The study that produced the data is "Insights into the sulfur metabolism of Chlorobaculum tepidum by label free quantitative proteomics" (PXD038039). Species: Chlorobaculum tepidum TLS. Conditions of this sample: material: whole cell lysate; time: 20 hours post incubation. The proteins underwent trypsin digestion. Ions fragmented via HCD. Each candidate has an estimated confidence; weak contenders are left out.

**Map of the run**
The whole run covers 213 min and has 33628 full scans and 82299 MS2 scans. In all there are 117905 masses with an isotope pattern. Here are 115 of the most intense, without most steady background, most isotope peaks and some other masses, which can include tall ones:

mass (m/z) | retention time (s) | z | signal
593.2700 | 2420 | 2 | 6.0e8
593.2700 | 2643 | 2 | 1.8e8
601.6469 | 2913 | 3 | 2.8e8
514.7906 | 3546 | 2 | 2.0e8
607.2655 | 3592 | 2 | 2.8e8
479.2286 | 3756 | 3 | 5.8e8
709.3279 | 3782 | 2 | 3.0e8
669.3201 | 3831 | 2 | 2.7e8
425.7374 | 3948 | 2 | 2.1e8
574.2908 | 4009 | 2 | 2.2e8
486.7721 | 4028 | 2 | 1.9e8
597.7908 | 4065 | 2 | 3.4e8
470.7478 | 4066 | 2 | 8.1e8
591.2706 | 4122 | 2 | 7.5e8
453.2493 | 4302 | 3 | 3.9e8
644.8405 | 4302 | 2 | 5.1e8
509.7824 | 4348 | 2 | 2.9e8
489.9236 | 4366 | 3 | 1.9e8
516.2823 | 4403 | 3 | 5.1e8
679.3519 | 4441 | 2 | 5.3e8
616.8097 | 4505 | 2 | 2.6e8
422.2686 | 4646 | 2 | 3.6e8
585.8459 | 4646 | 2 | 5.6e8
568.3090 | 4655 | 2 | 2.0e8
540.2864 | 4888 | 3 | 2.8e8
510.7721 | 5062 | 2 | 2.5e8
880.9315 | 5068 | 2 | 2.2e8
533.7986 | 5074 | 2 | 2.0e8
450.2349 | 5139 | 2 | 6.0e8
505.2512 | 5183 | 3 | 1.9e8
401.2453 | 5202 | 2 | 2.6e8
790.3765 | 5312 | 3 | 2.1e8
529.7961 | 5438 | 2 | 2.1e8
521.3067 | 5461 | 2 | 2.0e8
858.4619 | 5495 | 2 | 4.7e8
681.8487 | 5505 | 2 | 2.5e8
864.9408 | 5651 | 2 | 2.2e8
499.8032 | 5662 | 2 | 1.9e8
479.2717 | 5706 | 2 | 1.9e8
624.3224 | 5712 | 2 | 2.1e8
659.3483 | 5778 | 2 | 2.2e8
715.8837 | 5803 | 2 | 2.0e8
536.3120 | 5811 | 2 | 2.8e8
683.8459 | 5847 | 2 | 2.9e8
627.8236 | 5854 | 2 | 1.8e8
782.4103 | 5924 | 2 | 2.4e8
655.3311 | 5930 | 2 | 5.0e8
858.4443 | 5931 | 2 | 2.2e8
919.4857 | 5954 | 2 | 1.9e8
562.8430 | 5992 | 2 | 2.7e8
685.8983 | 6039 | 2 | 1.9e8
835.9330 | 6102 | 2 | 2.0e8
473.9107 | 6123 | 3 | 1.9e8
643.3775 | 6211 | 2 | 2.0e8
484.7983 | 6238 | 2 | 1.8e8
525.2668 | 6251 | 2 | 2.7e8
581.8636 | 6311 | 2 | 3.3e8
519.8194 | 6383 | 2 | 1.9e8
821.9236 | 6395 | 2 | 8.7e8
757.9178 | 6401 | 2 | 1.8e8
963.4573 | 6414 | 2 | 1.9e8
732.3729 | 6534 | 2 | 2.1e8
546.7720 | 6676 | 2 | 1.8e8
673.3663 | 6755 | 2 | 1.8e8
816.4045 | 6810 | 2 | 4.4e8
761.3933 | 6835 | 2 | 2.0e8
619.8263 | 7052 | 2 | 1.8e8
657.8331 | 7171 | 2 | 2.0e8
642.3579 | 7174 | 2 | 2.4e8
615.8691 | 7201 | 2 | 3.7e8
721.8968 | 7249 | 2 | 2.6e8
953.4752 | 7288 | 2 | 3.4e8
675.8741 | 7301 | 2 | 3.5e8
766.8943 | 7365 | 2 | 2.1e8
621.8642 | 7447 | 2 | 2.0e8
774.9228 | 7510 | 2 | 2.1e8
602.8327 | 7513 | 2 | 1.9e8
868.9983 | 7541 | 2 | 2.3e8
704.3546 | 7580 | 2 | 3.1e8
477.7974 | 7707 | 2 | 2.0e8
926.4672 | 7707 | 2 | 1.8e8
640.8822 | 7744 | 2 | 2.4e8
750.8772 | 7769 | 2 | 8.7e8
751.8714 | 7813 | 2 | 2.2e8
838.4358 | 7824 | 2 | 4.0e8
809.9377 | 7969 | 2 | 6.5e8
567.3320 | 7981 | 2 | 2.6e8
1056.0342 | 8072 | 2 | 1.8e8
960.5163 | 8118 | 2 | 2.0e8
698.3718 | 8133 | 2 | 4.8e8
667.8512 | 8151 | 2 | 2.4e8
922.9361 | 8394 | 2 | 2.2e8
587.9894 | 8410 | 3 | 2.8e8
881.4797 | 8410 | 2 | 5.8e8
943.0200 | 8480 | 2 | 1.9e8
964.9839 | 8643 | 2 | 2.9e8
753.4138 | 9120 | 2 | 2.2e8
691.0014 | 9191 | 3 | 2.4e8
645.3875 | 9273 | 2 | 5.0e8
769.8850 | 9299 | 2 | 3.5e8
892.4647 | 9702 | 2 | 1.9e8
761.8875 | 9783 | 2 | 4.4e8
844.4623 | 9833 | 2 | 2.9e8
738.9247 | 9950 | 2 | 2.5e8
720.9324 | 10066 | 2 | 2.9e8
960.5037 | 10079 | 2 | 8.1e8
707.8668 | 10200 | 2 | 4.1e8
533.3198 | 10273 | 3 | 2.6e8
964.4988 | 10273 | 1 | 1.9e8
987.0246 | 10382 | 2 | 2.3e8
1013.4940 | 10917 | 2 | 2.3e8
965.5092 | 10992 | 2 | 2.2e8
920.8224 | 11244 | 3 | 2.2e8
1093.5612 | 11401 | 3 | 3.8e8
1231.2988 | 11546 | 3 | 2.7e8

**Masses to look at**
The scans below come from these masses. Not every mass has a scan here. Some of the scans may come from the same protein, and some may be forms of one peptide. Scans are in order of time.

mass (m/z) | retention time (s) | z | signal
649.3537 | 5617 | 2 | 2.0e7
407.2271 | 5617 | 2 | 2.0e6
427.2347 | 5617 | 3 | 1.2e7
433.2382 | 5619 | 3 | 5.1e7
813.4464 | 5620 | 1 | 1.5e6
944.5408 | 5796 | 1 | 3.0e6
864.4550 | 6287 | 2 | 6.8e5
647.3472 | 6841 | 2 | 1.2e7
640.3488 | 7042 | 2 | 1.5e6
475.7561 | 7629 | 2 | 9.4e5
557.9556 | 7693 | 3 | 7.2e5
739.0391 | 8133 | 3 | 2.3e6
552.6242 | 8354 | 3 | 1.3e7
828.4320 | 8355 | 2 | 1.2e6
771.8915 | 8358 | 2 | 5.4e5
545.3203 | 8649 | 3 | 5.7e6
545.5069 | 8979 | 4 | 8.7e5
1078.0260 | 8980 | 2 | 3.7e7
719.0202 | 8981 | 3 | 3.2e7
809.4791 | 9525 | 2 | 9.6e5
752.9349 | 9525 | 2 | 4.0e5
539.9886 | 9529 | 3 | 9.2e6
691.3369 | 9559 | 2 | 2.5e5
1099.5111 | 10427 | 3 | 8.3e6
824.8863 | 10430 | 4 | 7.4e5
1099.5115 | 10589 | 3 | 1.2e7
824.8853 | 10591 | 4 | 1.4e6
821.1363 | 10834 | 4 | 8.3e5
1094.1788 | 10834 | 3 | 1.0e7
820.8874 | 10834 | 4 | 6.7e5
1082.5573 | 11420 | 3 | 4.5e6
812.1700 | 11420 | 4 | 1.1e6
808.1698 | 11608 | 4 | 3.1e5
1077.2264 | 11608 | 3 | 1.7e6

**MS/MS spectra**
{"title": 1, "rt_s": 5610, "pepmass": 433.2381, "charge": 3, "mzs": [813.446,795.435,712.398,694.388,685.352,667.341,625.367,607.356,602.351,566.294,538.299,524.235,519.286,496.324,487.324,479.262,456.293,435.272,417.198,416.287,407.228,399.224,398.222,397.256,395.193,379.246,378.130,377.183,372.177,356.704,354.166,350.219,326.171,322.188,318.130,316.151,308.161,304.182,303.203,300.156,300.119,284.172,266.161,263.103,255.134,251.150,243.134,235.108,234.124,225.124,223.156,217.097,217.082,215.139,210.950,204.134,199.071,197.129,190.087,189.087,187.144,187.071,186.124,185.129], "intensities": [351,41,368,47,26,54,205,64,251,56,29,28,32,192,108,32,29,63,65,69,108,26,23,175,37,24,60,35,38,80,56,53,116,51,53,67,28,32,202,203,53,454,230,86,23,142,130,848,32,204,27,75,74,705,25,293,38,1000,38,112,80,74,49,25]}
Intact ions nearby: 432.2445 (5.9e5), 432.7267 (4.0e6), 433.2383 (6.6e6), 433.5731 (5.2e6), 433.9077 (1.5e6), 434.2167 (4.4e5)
Candidates, best first:
1. ELEITSEVIHK - 0.99
What each peak is: 215.139 a2, 225.124 b2-H2O, 243.134 b2, 266.161 y2-H2O, 284.172 y2, 300.119 internal-TSE-H2O, 304.182 y5-H2O 2+, 316.151 internal-SEV, 318.130 internal-TSE, 350.219 internal-VIH, 354.166 b3-H2O, 356.704 y6 2+, 372.177 b3, 379.246 y3-H2O, 397.256 y3, 398.222 y7-H2O 2+, 407.228 y7 2+, 417.198 internal-TSEV, 479.262 internal-EVIH, 496.324 y4, 519.286 y9-H2O 2+, 607.356 y5-H2O, 625.367 y5, 694.388 y6-H2O, 712.398 y6, 795.435 y7-H2O, 813.446 y7
Another precursor seems to contribute: DFDALVGK, 2+, precursor 432.73. Ions: 204.134 y2, 263.103 b2, 303.203 y3, 378.130 b3, 416.287 y4, 487.324 y5, 602.351 y6

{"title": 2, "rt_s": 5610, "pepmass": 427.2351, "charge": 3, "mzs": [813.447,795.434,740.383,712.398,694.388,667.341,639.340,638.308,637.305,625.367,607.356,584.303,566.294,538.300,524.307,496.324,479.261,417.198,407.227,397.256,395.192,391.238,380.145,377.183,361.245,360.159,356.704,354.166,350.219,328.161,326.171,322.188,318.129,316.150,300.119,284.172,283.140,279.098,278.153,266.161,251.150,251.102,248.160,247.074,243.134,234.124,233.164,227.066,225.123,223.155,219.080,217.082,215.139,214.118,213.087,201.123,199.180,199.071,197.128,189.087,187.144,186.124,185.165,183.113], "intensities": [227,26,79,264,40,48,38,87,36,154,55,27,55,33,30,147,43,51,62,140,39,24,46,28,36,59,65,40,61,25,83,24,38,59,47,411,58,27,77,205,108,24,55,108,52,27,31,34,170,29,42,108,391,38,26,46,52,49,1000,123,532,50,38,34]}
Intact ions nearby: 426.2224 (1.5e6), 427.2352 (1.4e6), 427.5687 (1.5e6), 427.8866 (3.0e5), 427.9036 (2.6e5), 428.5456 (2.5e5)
Candidates, best first: unknown

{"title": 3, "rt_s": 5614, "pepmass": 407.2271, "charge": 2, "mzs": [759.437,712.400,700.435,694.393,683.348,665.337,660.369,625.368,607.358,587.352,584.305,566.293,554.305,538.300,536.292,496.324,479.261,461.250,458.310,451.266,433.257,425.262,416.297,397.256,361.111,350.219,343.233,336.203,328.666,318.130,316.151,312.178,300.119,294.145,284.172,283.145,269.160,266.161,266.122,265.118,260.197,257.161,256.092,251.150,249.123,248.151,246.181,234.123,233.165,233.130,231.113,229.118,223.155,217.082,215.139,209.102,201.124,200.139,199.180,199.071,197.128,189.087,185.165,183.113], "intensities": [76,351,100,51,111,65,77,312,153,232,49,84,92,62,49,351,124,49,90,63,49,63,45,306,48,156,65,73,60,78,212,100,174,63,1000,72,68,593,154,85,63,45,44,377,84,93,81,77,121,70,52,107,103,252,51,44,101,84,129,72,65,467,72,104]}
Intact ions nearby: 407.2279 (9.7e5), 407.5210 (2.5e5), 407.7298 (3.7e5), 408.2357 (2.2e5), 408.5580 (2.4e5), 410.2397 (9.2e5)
Relative to scan 1, the neutral mass is about 484.25 Da lighter. The two peak together, so the shorter may have broken off the longer in the ion source. The peaks in common include scan 1's y2, y3, y4, y5 and y6.
Candidates, best first:
1. TSEVIHK - 0.99
What each peak is: 189.087 b2, 266.161 y2-H2O, 284.172 y2, 300.119 b3-H2O, 316.151 internal-SEV, 318.130 b3, 350.219 internal-VIH, 397.256 y3, 479.261 internal-EVIH, 496.324 y4, 607.358 y5-H2O, 625.368 y5, 694.393 y6-H2O, 712.400 y6

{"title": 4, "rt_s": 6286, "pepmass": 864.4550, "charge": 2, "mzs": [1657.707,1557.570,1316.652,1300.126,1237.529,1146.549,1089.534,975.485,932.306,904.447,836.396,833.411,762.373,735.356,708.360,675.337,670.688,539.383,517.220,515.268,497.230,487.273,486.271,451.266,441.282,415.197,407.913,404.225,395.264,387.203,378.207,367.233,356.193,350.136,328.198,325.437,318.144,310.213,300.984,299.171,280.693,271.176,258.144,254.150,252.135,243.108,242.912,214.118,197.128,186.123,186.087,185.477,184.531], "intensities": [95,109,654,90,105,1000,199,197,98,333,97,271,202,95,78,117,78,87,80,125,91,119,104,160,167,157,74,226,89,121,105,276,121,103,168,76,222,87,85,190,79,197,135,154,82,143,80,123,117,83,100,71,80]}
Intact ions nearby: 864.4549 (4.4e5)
Candidates, best first:
1. IGAGLGIGNAAASAAEGTAR - 0.99
What each peak is: 186.087 internal-NA, 214.118 internal-AAA, 243.108 internal-GNA, 271.176 a4, 299.171 b4, 356.193 internal-IGNA, 404.225 y4, 451.266 b6-H2O, 675.337 y7, 762.373 y8, 833.411 y9, 904.447 y10, 975.485 y11, 1089.534 y12, 1146.549 y13, 1316.652 y15

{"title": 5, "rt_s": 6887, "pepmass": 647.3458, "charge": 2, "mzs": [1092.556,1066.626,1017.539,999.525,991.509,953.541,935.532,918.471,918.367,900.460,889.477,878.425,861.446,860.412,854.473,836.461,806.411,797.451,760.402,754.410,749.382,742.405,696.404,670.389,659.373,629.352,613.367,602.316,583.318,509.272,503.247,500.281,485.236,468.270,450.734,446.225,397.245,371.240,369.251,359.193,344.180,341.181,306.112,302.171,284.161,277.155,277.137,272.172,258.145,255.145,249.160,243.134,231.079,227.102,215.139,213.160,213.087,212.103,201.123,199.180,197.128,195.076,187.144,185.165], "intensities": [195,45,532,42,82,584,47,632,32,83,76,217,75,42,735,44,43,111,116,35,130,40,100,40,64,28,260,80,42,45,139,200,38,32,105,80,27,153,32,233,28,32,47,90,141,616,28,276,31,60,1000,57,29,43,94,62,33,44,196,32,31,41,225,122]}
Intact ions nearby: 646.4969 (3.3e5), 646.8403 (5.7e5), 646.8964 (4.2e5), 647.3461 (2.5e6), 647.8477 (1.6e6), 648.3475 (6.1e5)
Candidates, best first:
1. YLVGTM[+15.9949]IEVPR - 0.99
What each peak is: 185.165 internal-LV-CO, 197.128 internal-VP, 213.160 internal-LV, 215.139 internal-IE-CO, 243.134 internal-IE, 249.160 a2, 255.145 y2-NH3, 258.145 internal-VGT, 272.172 y2, 277.155 b2, 306.112 internal-GTM[+15.9949], 371.240 y3, 450.734 y8-H2O 2+, 500.281 y4, 509.272 y9 2+, 613.367 y5, 696.404 y6-CH4SO, 760.402 y6, 797.451 y7-CH4SO, 854.473 y8-CH4SO, 861.446 y7, 900.460 y8-H2O, 918.471 y8, 953.541 y9-CH4SO, 999.525 y9-H2O, 1017.539 y9, 1066.626 y10-CH4SO
Another precursor seems to contribute: SITIEFVGSPDK, 2+, precursor 646.84. Ions: 201.123 b2, 302.171 b3, 359.193 y3, 446.225 y4, 503.247 y5, 602.316 y6, 749.382 y7, 878.425 y8, 991.509 y9, 1092.556 y10

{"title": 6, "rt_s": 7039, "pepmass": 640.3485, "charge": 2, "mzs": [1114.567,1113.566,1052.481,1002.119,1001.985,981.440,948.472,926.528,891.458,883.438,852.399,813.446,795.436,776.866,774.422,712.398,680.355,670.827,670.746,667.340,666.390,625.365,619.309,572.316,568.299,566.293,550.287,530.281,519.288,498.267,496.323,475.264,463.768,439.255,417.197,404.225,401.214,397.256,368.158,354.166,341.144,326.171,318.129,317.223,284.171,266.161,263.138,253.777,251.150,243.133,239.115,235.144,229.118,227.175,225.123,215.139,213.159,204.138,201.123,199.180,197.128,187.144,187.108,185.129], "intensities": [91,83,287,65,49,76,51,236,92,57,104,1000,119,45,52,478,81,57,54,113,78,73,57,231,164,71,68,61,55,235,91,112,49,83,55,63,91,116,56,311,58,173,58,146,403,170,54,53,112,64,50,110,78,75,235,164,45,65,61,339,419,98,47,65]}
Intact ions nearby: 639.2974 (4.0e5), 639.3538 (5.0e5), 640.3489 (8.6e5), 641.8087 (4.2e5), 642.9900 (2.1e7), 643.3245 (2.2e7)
Compared with scan 1, the neutral mass is about 18.01 Da lighter. Shared peaks include that scan's y2, y3, y4, y5, y6 and y7. Moved by the same mass: that scan's b2 to 225.123, b3 to 354.166.
Candidates, best first:
1. [-18.0106]-ELEITSEVIHK - 0.50
2. something unlisted - 0.50
What each peak is: 187.144 internal-IT-CO, 197.128 a2, 201.123 internal-EV-CO, 213.159 internal-VI, 215.139 internal-IT, 225.123 b2, 229.118 internal-EV, 243.133 internal-LE, 251.150 internal-IH, 266.161 y2-H2O, 284.171 y2, 318.129 internal-TSE, 326.171 a3, 354.166 b3, 397.256 y3, 417.197 internal-TSEV, 463.768 y8 2+, 496.323 y4, 519.288 y9-H2O 2+, 550.287 b5-H2O, 568.299 b5, 625.365 y5, 712.398 y6, 795.436 y7-H2O, 813.446 y7, 883.438 b8, 926.528 y8

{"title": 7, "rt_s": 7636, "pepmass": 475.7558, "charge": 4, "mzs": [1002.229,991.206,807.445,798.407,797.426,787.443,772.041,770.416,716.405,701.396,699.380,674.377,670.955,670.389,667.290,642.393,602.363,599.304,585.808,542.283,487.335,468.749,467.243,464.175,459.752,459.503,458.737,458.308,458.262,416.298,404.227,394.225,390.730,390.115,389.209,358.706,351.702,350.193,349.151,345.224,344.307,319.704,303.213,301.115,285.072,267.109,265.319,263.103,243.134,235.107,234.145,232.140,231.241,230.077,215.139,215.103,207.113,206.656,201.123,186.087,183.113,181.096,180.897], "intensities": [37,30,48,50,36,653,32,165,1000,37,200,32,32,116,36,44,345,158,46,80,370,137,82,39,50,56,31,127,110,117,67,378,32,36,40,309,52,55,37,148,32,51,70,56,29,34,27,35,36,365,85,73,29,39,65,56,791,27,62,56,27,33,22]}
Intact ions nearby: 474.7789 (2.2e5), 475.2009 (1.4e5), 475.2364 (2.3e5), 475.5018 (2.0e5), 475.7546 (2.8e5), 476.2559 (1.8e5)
Candidates, best first:
1. ARIESLHEFNPM[+15.9949]LGLR isolated at M+1 - 0.85
2. something unlisted - 0.15
What each peak is: 319.704 y6-CH4SO 2+, 345.224 y3, 351.702 y6 2+, 404.227 b7 2+, 458.308 y4, 459.503 p-CH4SO 4+, 459.752 p-CH4SO 4+ iso1, 468.749 b8 2+, 542.283 b9 2+, 599.304 b10 2+, 642.393 a6, 670.389 b6, 807.445 b7

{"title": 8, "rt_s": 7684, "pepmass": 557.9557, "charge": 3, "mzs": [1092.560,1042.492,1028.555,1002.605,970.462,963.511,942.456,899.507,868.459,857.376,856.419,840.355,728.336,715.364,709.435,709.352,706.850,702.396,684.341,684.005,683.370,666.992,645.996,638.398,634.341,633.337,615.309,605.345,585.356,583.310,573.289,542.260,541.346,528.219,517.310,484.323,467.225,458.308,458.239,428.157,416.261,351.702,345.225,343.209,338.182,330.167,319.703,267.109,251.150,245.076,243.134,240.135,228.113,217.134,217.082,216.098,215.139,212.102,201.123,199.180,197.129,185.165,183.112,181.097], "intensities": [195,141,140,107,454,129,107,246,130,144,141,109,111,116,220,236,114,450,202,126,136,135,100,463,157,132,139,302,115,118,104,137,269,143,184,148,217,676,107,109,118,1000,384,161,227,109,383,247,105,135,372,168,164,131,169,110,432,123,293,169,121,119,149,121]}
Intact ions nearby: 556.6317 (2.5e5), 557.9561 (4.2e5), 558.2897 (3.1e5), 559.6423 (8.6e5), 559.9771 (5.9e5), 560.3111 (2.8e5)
Candidates, best first:
1. IESLHEFNPM[+15.9949]LGLR - 0.99
What each peak is: 183.112 internal-SL-H2O, 201.123 internal-SL, 212.102 internal-NP, 215.139 a2, 217.082 internal-ES, 243.134 b2, 251.150 internal-LH, 267.109 internal-HE, 319.703 y6-CH4SO 2+, 330.167 b3, 338.182 internal-SLH, 345.225 y3, 351.702 y6 2+, 458.308 y4, 467.225 internal-ESLH, 528.219 internal-HEFN, 541.346 y5-CH4SO, 583.310 y10-CH4SO 2+, 605.345 y5, 615.309 y10 2+, 638.398 y6-CH4SO, 683.370 y12-CH4SO 2+, 702.396 y6, 706.850 y12-NH3 2+, 709.352 b6, 715.364 y12 2+, 856.419 b7, 899.507 y8-CH4SO, 963.511 y8, 970.462 b8, 1028.555 y9-CH4SO, 1092.560 y9

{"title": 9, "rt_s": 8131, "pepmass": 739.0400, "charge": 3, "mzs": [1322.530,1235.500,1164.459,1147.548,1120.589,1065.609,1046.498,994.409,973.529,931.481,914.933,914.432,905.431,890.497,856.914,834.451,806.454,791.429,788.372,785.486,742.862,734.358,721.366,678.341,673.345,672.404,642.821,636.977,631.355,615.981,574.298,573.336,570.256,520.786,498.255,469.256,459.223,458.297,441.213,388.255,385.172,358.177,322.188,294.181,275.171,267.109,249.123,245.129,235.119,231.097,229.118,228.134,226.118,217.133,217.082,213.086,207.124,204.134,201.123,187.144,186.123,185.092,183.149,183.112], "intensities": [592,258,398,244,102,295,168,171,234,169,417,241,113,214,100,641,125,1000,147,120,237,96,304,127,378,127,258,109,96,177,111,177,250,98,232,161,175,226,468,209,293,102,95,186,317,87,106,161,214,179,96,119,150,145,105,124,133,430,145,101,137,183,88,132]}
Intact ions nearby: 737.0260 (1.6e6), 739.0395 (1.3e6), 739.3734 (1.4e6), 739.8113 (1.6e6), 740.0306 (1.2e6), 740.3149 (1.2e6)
Candidates, best first:
1. PPLHEFLPHTDAEIDDLAGK - 0.99
What each peak is: 186.123 y2-H2O, 204.134 y2, 275.171 y3, 388.255 y4, 574.298 b5, 642.821 b11 2+, 678.341 b12 2+, 721.366 b6, 742.862 b13 2+, 806.454 a7, 834.451 b7, 856.914 b15 2+, 905.431 b16-H2O 2+, 914.432 b16 2+, 914.933 b16 2+ iso1, 931.481 y9, 1046.498 y10, 1147.548 y11

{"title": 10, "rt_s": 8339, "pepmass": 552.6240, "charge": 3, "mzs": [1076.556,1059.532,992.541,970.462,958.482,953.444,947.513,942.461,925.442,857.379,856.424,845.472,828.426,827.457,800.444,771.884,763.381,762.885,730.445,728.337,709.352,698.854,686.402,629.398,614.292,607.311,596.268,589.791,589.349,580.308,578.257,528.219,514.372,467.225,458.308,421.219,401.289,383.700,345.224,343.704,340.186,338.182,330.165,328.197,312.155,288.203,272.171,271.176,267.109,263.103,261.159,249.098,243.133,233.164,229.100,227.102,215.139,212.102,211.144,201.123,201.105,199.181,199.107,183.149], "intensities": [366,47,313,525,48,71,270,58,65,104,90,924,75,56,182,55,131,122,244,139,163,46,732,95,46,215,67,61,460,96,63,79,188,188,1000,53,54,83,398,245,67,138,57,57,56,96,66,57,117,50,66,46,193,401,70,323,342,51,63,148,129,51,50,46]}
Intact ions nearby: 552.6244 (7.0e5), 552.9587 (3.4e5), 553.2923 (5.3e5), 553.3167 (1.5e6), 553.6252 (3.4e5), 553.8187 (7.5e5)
Compared with scan 8, the neutral mass is about 16.00 Da lighter. Recurring here: scan 8's b2, b3, b6, b7, b8, y3 and y4. Moved by the same mass, divided by the ion's charge: that scan's y5 to 589.349, y6 to 686.402, y6 2+ to 343.704, y8 to 947.513, y9 to 1076.556.
Candidates, best first:
1. IESLHEFNPMLGLR - 0.99
What each peak is: 201.105 internal-PM-CO, 201.123 internal-SL, 212.102 internal-NP, 215.139 a2, 229.100 internal-PM, 243.133 b2, 249.098 internal-HE-H2O, 267.109 internal-HE, 271.176 y2-NH3, 288.203 y2, 312.155 b3-H2O, 328.197 y3-NH3, 330.165 b3, 338.182 internal-SLH, 343.704 y6 2+, 345.224 y3, 458.308 y4, 467.225 internal-ESLH, 528.219 internal-HEFN, 580.308 b5, 589.349 y5, 607.311 y10 2+, 686.402 y6, 698.854 y12-NH3 2+, 709.352 b6, 762.885 y13-H2O 2+, 763.381 y13-NH3 2+, 771.884 y13 2+, 800.444 y7, 828.426 a7, 856.424 b7, 942.461 a8, 947.513 y8, 953.444 b8-NH3, 970.462 b8, 1059.532 y9-NH3, 1076.556 y9
Another precursor seems to contribute: LFDTDLIIR, 2+, precursor 553.32. Ions: 261.159 b2, 401.289 y3, 514.372 y4, 629.398 y5, 730.445 y6, 845.472 y7, 992.541 y8

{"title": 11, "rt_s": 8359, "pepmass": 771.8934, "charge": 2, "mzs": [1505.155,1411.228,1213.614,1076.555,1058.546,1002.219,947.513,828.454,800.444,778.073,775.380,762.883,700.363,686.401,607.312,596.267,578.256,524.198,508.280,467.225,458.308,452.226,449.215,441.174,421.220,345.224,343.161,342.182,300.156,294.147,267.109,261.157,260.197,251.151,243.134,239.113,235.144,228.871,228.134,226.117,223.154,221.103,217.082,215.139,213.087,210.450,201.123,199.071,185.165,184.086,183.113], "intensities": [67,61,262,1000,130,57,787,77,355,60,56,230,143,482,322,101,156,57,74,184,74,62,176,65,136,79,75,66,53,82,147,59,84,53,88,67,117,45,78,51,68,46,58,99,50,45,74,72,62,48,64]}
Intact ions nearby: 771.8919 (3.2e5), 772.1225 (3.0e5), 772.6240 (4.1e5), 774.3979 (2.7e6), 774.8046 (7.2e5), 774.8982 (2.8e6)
Against scan 10, this peptide measures about 113.08 Da lighter. Recurring here: that scan's y3, y4, y6, y7, y8, y9 and y10 2+. Shifted by that mass: scan 10's b3 to 217.082 (b2 here), b5 to 467.225 (b4 here), b6 to 596.267 (b5 here).
Candidates, best first:
1. ESLHEFNPMLGLR - 0.99
What each peak is: 183.113 internal-SL-H2O, 199.071 b2-H2O, 201.123 internal-SL, 217.082 b2, 223.154 internal-LH-CO, 239.113 internal-HE-CO, 251.151 internal-LH, 267.109 internal-HE, 342.182 internal-PML, 345.224 y3, 449.215 b4-H2O, 458.308 y4, 467.225 b4, 578.256 b5-H2O, 596.267 b5, 607.312 y10 2+, 686.401 y6, 762.883 p-H2O 2+, 800.444 y7, 947.513 y8, 1058.546 y9-H2O, 1076.555 y9, 1213.614 y10

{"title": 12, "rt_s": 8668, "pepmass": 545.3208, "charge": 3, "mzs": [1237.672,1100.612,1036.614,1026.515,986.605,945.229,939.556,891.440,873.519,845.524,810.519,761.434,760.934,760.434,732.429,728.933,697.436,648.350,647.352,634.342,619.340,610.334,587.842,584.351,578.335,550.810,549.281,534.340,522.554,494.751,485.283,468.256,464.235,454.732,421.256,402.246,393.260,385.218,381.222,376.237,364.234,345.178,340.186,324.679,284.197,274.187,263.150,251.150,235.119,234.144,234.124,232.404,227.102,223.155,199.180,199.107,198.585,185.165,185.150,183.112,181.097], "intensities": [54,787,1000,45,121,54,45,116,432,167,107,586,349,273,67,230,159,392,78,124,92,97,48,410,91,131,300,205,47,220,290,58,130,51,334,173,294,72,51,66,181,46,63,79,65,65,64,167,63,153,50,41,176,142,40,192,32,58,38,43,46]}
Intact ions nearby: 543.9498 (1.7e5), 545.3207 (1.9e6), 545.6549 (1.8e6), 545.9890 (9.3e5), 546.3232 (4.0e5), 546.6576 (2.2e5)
Candidates, best first:
1. LGILHPEIIVM[+15.9949]QVR - 0.99
What each peak is: 199.107 internal-PE-CO, 223.155 internal-LH-CO, 227.102 internal-PE, 235.119 internal-HP, 251.150 internal-LH, 274.187 y2, 284.197 b3, 324.679 y5 2+, 340.186 internal-PEI, 364.234 internal-ILH, 381.222 y6 2+, 385.218 y3-NH3, 402.246 y3, 421.256 internal-GILH, 485.283 y4-CH4SO, 534.340 b5, 549.281 y4, 550.810 y9 2+, 584.351 y5-CH4SO, 610.334 y10-H2O 2+, 619.340 y10 2+, 648.350 y5, 697.436 y6-CH4SO, 728.933 y13-CH4SO 2+, 732.429 y12 2+, 760.434 b7, 760.934 y13 2+, 761.434 y6, 810.519 y7-CH4SO, 845.524 a8, 873.519 b8, 939.556 y8-CH4SO, 986.605 b9, 1036.614 y9-CH4SO, 1100.612 y9, 1237.672 y10

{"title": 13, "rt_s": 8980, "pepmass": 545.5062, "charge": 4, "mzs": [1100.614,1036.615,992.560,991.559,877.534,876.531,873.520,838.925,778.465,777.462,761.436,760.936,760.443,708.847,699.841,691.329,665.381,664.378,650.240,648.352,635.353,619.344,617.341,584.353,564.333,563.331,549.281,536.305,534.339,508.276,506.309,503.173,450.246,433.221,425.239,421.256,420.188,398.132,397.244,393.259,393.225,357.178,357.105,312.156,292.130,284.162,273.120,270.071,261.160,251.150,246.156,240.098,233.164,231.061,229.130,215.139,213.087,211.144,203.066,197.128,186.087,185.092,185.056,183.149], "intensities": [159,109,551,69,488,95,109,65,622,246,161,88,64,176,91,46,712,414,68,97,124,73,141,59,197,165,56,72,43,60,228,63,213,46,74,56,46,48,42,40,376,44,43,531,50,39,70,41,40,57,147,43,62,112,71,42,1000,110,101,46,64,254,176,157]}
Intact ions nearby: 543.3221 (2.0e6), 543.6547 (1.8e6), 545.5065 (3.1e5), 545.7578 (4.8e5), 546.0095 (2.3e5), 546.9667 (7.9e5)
Candidates, best first: unidentified

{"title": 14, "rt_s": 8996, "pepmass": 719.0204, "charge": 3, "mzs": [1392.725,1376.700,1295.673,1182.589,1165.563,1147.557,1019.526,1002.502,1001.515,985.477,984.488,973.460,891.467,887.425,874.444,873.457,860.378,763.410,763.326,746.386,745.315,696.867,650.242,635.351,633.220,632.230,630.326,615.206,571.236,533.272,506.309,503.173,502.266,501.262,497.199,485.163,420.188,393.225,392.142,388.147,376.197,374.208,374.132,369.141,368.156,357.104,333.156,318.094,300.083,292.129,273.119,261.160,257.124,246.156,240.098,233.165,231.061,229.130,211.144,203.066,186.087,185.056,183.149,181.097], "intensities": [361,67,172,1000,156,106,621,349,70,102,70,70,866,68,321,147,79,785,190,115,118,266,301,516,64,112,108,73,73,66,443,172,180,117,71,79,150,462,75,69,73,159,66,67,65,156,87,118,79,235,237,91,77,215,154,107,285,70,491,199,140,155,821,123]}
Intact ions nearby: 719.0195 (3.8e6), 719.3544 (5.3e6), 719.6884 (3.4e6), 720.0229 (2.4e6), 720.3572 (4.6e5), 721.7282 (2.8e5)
Candidates, best first:
1. DDSGQFLPIYQQQEIFAR - 0.99
What each peak is: 183.149 internal-LP-CO, 186.087 internal-GQ, 203.066 a2, 211.144 internal-LP, 229.130 y2-NH3, 231.061 b2, 233.165 internal-FL-CO, 246.156 y2, 257.124 internal-QQ, 261.160 internal-FL, 273.119 internal-SGQ, 292.129 internal-YQ, 300.083 b3-H2O, 318.094 b3, 333.156 internal-GQF, 357.104 b4-H2O, 374.208 internal-PIY, 376.197 y3-NH3, 388.147 internal-DSGQ, 393.225 y3, 420.188 internal-YQQ, 485.163 b5-H2O, 501.262 y8-H2O 2+, 502.266 internal-PIYQ, 503.173 b5, 506.309 y4, 533.272 internal-IYQQ, 630.326 internal-PIYQQ, 632.230 b6-H2O, 633.220 b6-NH3, 635.351 y5, 650.242 b6, 696.867 y11 2+, 745.315 b7-H2O, 746.386 y6-NH3, 763.326 b7, 763.410 y6, 860.378 b8, 873.457 y7-H2O, 874.444 y7-NH3, 891.467 y7, 973.460 b9, 1001.515 y8-H2O, 1002.502 y8-NH3, 1019.526 y8, 1165.563 y9-NH3, 1182.589 y9, 1295.673 y10, 1392.725 y11

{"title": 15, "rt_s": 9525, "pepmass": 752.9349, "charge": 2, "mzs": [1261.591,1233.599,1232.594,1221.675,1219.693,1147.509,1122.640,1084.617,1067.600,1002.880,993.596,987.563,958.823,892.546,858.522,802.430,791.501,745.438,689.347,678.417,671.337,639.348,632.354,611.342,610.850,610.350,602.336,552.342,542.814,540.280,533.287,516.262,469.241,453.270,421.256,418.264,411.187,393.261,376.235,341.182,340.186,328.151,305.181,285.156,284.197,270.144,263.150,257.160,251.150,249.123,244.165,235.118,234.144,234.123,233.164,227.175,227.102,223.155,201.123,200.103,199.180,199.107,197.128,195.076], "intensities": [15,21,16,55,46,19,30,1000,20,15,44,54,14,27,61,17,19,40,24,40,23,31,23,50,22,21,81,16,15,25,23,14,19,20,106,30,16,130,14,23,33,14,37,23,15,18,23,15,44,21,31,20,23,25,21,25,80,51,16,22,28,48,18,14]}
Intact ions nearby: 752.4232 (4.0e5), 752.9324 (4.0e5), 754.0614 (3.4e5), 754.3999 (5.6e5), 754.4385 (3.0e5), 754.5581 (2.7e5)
Candidates, best first:
1. GILHPEIIVMQVR - 0.99
What each peak is: 199.107 internal-PE-CO, 199.180 internal-IL-CO, 223.155 internal-LH-CO, 227.102 internal-PE, 227.175 internal-IL, 235.118 internal-HP, 251.150 internal-LH, 257.160 y2-NH3, 284.197 b3, 340.186 internal-PEI, 393.261 a4, 421.256 b4, 453.270 internal-PEII, 516.262 y4-NH3, 533.287 y4, 542.814 y9 2+, 552.342 internal-PEIIV, 602.336 y10-H2O 2+, 611.342 y10 2+, 632.354 y5, 745.438 y6, 858.522 y7, 987.563 y8, 1067.600 y9-NH3, 1084.617 y9, 1221.675 y10

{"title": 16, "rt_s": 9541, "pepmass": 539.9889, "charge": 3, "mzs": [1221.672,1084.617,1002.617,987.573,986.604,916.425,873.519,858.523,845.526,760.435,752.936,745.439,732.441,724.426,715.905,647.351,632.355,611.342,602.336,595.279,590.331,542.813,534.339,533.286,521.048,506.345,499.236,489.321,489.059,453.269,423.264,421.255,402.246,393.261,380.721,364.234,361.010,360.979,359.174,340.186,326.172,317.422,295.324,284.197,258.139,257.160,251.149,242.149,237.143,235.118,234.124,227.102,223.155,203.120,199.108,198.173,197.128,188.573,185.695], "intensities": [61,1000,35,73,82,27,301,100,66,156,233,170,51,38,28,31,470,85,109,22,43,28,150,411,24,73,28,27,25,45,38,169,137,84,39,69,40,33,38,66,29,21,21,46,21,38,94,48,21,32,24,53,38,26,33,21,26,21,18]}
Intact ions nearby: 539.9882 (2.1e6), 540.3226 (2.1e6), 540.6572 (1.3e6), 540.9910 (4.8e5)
Against scan 12, the neutral mass is about 16.00 Da lighter. Recurring here: that scan's b3, b5, b7, b8, b9 and y3. Moved by the same mass, divided by the ion's charge: scan 12's y4 to 533.286, y5 to 632.355, y6 to 745.439, y9 to 1084.617, y9 2+ to 542.813.
Candidates, best first:
1. LGILHPEIIVMQVR - 0.99
What each peak is: 199.108 internal-PE-CO, 223.155 internal-LH-CO, 227.102 internal-PE, 235.118 internal-HP, 251.149 internal-LH, 257.160 y2-NH3, 284.197 b3, 340.186 internal-PEI, 359.174 internal-VMQ, 364.234 internal-ILH, 380.721 b7 2+, 402.246 y3, 421.255 y7-NH3 2+, 453.269 internal-PEII, 506.345 a5, 533.286 y4, 534.339 b5, 542.813 y9 2+, 602.336 y10-H2O 2+, 611.342 y10 2+, 632.355 y5, 724.426 y12 2+, 732.441 a7, 745.439 y6, 752.936 y13 2+, 760.435 b7, 845.526 a8, 858.523 y7, 873.519 b8, 986.604 b9, 987.573 y8, 1084.617 y9, 1221.672 y10

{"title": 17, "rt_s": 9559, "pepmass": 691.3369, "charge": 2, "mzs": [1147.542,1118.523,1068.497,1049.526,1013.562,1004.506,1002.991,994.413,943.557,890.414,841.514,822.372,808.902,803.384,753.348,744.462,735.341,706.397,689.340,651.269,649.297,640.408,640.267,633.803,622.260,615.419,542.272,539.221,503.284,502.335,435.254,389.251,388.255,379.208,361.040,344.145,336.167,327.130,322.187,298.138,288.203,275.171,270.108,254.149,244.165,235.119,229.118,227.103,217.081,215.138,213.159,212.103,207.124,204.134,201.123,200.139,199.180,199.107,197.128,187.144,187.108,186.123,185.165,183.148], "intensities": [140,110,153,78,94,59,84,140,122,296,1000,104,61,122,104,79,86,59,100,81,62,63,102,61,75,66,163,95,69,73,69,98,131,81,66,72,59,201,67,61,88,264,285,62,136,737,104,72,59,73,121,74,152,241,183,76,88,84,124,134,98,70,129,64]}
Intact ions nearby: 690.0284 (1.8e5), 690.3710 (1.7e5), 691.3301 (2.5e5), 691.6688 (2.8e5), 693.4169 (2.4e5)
Against scan 9, this peptide measures about 833.44 Da lighter. Shared peaks include that scan's y2, y3, y4 and y11.
Candidates, best first:
1. PHTDAEIDDLAGK - 0.90
What each peak is: 186.123 y2-H2O, 187.108 y2-NH3, 204.134 y2, 207.124 a2, 235.119 b2, 275.171 y3, 336.167 b3, 344.145 internal-IDD, 388.255 y4, 503.284 y5, 633.803 y12-H2O 2+, 651.269 b6, 994.413 b9, 1147.542 y11

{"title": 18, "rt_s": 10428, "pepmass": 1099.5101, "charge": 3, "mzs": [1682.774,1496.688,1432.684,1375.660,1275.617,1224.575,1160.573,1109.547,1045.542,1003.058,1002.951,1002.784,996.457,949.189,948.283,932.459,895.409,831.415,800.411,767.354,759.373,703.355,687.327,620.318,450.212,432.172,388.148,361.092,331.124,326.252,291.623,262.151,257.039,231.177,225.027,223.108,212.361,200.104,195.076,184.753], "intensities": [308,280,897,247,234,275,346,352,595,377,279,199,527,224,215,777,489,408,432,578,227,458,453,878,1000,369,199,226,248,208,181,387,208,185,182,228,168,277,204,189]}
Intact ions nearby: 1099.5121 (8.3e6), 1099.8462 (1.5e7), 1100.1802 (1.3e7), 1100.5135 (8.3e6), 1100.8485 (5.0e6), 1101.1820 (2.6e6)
Candidates, best first:
1. AAITSDQIAQAADFFSYGTNDLTQM[+15.9949]GLGMSR - 0.90
What each peak is: 262.151 y2, 331.124 internal-SDQ, 388.148 internal-GTND, 432.172 internal-TSDQ, 450.212 y4, 620.318 y6, 687.327 b7, 703.355 y7-CH4SO, 767.354 y7, 800.411 b8, 831.415 y8-CH4SO, 895.409 y8, 932.459 y9-CH4SO, 996.457 y9, 1045.542 y10-CH4SO, 1109.547 y10, 1160.573 y11-CH4SO, 1224.575 y11, 1375.660 y13-CH4SO, 1432.684 y14-CH4SO, 1496.688 y14, 1682.774 y16-CH4SO

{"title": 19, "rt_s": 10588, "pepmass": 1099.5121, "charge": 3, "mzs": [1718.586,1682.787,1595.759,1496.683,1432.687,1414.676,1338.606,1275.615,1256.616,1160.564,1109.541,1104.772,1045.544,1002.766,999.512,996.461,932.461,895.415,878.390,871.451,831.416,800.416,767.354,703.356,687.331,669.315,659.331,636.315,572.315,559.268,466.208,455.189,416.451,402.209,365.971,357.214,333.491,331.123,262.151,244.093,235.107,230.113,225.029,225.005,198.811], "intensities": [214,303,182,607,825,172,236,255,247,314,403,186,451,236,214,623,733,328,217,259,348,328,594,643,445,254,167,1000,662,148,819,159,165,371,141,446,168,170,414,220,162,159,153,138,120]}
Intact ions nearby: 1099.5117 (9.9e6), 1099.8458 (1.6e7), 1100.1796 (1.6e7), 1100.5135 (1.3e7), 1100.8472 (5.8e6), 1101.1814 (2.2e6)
The same precursor as scan 18, but 3 min later. A modification may sit on another residue here, which would move the fragments between the two sites. Recurring here: that scan's b7, b8, y2, y7, y8, y9, y10 and y14.
Candidates, best first:
1. AAITSDQIAQAADFFSYGTNDLTQMGLGM[+15.9949]SR - 0.99
What each peak is: 230.113 internal-TQ, 235.107 internal-FS, 244.093 internal-DQ, 262.151 y2, 331.123 internal-SDQ, 357.214 b4, 402.209 y4-CH4SO, 455.189 internal-FSYG, 466.208 y4, 559.268 b6, 572.315 y6-CH4SO, 636.315 y6, 669.315 b7-H2O, 687.331 b7, 703.356 y7-CH4SO, 767.354 y7, 800.416 b8, 831.416 y8-CH4SO, 871.451 b9, 878.390 y8-NH3, 895.415 y8, 932.461 y9-CH4SO, 996.461 y9, 999.512 b10, 1045.544 y10-CH4SO, 1109.541 y10, 1256.616 b13, 1338.606 y12, 1432.687 y14-CH4SO, 1496.683 y14, 1595.759 y15-CH4SO, 1682.787 y16-CH4SO

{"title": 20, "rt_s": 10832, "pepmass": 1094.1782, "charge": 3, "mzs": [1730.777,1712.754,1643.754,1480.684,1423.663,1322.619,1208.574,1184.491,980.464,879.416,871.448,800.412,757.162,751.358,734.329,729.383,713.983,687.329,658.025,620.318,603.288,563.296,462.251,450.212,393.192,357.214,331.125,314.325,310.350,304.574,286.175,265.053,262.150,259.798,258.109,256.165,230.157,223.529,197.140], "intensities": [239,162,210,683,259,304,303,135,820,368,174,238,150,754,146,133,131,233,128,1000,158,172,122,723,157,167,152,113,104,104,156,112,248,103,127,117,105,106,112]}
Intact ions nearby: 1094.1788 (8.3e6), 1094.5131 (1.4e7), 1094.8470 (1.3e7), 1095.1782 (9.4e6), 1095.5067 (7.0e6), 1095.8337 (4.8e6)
Relative to scan 18, this peptide measures about 16.00 Da lighter. Recurring here: that scan's b7, b8, y2, y4 and y6. Shifted by that mass: that scan's y7 to 751.358, y8 to 879.416, y9 to 980.464, y11 to 1208.574, y14 to 1480.684.
Candidates, best first:
1. AAITSDQIAQAADFFSYGTNDLTQMGLGMSR - 0.99
What each peak is: 256.165 b3, 258.109 internal-AAD, 262.150 y2, 286.175 internal-AIT, 331.125 internal-SDQ, 357.214 b4, 393.192 y3, 450.212 y4, 563.296 y5, 603.288 y6-NH3, 620.318 y6, 687.329 b7, 734.329 y7-NH3, 751.358 y7, 800.412 b8, 871.448 b9, 879.416 y8, 980.464 y9, 1208.574 y11, 1322.619 y12, 1423.663 y13, 1480.684 y14, 1643.754 y15, 1730.777 y16

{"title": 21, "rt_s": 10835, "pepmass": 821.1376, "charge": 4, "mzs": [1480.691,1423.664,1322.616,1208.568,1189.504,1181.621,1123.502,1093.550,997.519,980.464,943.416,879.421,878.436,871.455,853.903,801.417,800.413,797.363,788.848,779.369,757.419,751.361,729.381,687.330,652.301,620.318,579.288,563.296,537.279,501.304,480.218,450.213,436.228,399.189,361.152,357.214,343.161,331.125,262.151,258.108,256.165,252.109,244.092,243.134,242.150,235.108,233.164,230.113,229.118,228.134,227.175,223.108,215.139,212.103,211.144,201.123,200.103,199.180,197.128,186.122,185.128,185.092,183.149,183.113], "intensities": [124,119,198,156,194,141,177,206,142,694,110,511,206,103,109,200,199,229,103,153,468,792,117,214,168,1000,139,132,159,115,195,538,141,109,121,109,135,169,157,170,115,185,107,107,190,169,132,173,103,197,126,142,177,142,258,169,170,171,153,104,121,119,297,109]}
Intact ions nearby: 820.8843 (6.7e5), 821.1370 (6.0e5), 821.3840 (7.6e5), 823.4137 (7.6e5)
Candidates, best first:
1. AAITSDQIAQAADFFSYGTNDLTQMGLGMSR isolated at M+1 - 0.98
What each peak is: 185.128 internal-AI, 197.128 internal-IT-H2O, 200.103 internal-AQ, 201.123 internal-DL-CO, 212.103 internal-TQ-H2O, 215.139 internal-IT, 228.134 internal-GLG, 229.118 internal-DL, 230.113 internal-TQ, 235.108 internal-FS, 242.150 internal-QI, 244.092 internal-DQ, 256.165 b3, 258.108 internal-AAD, 262.151 y2, 331.125 internal-SDQ, 343.161 internal-NDL, 357.214 b4, 361.152 internal-TQM, 450.213 y4, 563.296 y5, 620.318 y6, 687.330 b7, 751.361 y7, 800.413 b8, 801.417 b8 iso1, 871.455 b9, 879.421 y8, 980.464 y9, 1093.550 y10, 1208.568 y11, 1322.616 y12, 1423.664 y13, 1480.691 y14

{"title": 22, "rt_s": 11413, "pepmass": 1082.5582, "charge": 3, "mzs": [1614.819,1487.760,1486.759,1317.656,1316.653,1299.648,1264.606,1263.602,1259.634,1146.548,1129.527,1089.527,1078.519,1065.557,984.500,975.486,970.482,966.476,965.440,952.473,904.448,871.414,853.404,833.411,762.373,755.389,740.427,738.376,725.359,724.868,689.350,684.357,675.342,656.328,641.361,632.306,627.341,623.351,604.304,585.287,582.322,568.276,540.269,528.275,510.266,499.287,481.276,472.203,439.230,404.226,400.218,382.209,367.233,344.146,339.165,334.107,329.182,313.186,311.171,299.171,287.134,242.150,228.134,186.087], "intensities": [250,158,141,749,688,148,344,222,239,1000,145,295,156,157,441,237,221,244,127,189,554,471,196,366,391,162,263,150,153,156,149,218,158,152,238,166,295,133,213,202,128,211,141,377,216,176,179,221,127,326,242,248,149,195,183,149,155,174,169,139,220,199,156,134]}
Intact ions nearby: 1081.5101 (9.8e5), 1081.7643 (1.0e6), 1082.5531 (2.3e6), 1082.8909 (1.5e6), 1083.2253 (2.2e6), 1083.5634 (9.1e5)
Compared with scan 4, the neutral mass is about 1517.76 Da heavier. The peaks in common include that scan's y7, y8, y9, y10, y11, y12, y13 and y15.
Candidates, best first:
1. M[+15.9949]EGLGYLGAGIGAGLAAIGAGLGIGNAAASAAEGTAR - 0.90
What each peak is: 186.087 internal-GAG, 228.134 internal-GLG, 242.150 internal-LGA, 299.171 internal-LGAG, 313.186 internal-AGLA, 334.107 b3, 404.226 y4, 604.304 y6, 675.342 y7, 762.373 y8, 833.411 y9, 904.448 y10, 965.440 b10, 975.486 y11, 1078.519 b11, 1089.527 y12, 1129.527 y13-NH3, 1146.548 y13, 1259.634 y14, 1263.602 b14, 1264.606 b14 iso1, 1316.653 y15, 1317.656 y15 iso1, 1486.759 y17, 1487.760 y17 iso1, 1614.819 y19

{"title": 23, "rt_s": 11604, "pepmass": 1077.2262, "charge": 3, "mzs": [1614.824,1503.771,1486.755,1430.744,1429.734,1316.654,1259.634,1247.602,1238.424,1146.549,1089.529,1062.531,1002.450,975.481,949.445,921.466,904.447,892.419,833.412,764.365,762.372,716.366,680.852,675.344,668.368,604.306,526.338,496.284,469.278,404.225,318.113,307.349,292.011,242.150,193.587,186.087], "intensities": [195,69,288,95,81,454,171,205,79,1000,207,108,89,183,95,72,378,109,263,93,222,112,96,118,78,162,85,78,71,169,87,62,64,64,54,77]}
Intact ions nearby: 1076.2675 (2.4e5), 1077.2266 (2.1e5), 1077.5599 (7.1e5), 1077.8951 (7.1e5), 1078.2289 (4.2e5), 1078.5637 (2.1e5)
Against scan 22, the neutral mass is about 16.00 Da lighter. Recurring here: scan 22's y10, y11, y12, y13, y14, y15, y17 and y19. Shifted by that mass: scan 22's b3 to 318.113, b10 to 949.445, b11 to 1062.531, b14 to 1247.602.
Candidates, best first:
1. MEGLGYLGAGIGAGLAAIGAGLGIGNAAASAAEGTAR - 0.99
What each peak is: 186.087 internal-NA, 242.150 internal-LGA, 318.113 b3, 404.225 y4, 604.306 y6, 675.344 y7, 762.372 y8, 764.365 b7, 833.412 y9, 892.419 b9, 904.447 y10, 949.445 b10, 975.481 y11, 1062.531 b11, 1089.529 y12, 1146.549 y13, 1247.602 b14, 1259.634 y14, 1316.654 y15, 1429.734 y16, 1430.744 y16 iso1, 1486.755 y17, 1614.824 y19

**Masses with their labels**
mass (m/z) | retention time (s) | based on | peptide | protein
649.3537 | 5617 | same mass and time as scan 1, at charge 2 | ELEITSEVIHK | ppd
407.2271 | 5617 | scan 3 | TSEVIHK | ppd
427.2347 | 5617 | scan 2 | unknown | -
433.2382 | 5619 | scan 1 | ELEITSEVIHK | ppd
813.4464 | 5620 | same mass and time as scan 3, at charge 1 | TSEVIHK | ppd
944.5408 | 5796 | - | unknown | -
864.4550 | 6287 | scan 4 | IGAGLGIGNAAASAAEGTAR | atpE
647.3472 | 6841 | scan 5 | YLVGTM[+15.9949]IEVPR | ppd
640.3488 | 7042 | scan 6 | [-18.0106]-ELEITSEVIHK (uncertain) | ppd, if the peptide is right
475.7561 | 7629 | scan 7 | ARIESLHEFNPM[+15.9949]LGLR isolated at M+1 | ppd
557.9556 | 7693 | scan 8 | IESLHEFNPM[+15.9949]LGLR | ppd
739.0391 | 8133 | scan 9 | PPLHEFLPHTDAEIDDLAGK | ppd
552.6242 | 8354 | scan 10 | IESLHEFNPMLGLR | ppd
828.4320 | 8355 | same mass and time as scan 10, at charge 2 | IESLHEFNPMLGLR | ppd
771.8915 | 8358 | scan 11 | ESLHEFNPMLGLR | ppd
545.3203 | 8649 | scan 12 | LGILHPEIIVM[+15.9949]QVR | ppd
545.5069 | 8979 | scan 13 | unknown | -
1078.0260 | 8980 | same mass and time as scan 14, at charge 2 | DDSGQFLPIYQQQEIFAR | ppd
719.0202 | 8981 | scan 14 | DDSGQFLPIYQQQEIFAR | ppd
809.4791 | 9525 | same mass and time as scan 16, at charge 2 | LGILHPEIIVMQVR | ppd
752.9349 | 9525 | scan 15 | GILHPEIIVMQVR | ppd
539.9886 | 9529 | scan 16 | LGILHPEIIVMQVR | ppd
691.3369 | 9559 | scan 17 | PHTDAEIDDLAGK | ppd
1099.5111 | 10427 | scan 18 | AAITSDQIAQAADFFSYGTNDLTQM[+15.9949]GLGMSR | ppd
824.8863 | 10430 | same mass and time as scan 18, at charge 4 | AAITSDQIAQAADFFSYGTNDLTQM[+15.9949]GLGMSR | ppd
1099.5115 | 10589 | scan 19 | AAITSDQIAQAADFFSYGTNDLTQMGLGM[+15.9949]SR | ppd
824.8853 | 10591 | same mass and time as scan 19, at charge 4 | AAITSDQIAQAADFFSYGTNDLTQMGLGM[+15.9949]SR | ppd
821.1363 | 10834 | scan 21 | AAITSDQIAQAADFFSYGTNDLTQMGLGMSR isolated at M+1 | ppd
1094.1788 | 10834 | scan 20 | AAITSDQIAQAADFFSYGTNDLTQMGLGMSR | ppd
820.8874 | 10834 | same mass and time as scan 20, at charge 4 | AAITSDQIAQAADFFSYGTNDLTQMGLGMSR | ppd
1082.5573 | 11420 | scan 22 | M[+15.9949]EGLGYLGAGIGAGLAAIGAGLGIGNAAASAAEGTAR | atpE
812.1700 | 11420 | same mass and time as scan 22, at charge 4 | M[+15.9949]EGLGYLGAGIGAGLAAIGAGLGIGNAAASAAEGTAR | atpE
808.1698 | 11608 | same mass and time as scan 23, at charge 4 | MEGLGYLGAGIGAGLAAIGAGLGIGNAAASAAEGTAR | atpE
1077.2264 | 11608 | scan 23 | MEGLGYLGAGIGAGLAAIGAGLGIGNAAASAAEGTAR | atpE

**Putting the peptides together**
- Scans 1, 3, 5, 7, 8, 9, 10, 11, 12, 14, 15, 16, 17, 18, 19, 20 and 21: 12 peptides of Pyruvate, phosphate dikinase (ppd, Q8KBV0). These scans cover residues 665-684, 694-709, 713-726, 756-766 and 781-840 of its 915 residues. Scan 6 may belong here too.
- Scans 4, 22 and 23: 2 peptides of ATP synthase subunit c (atpE, Q8KGE8). These scans cover residues 1-37 of its 73 residues.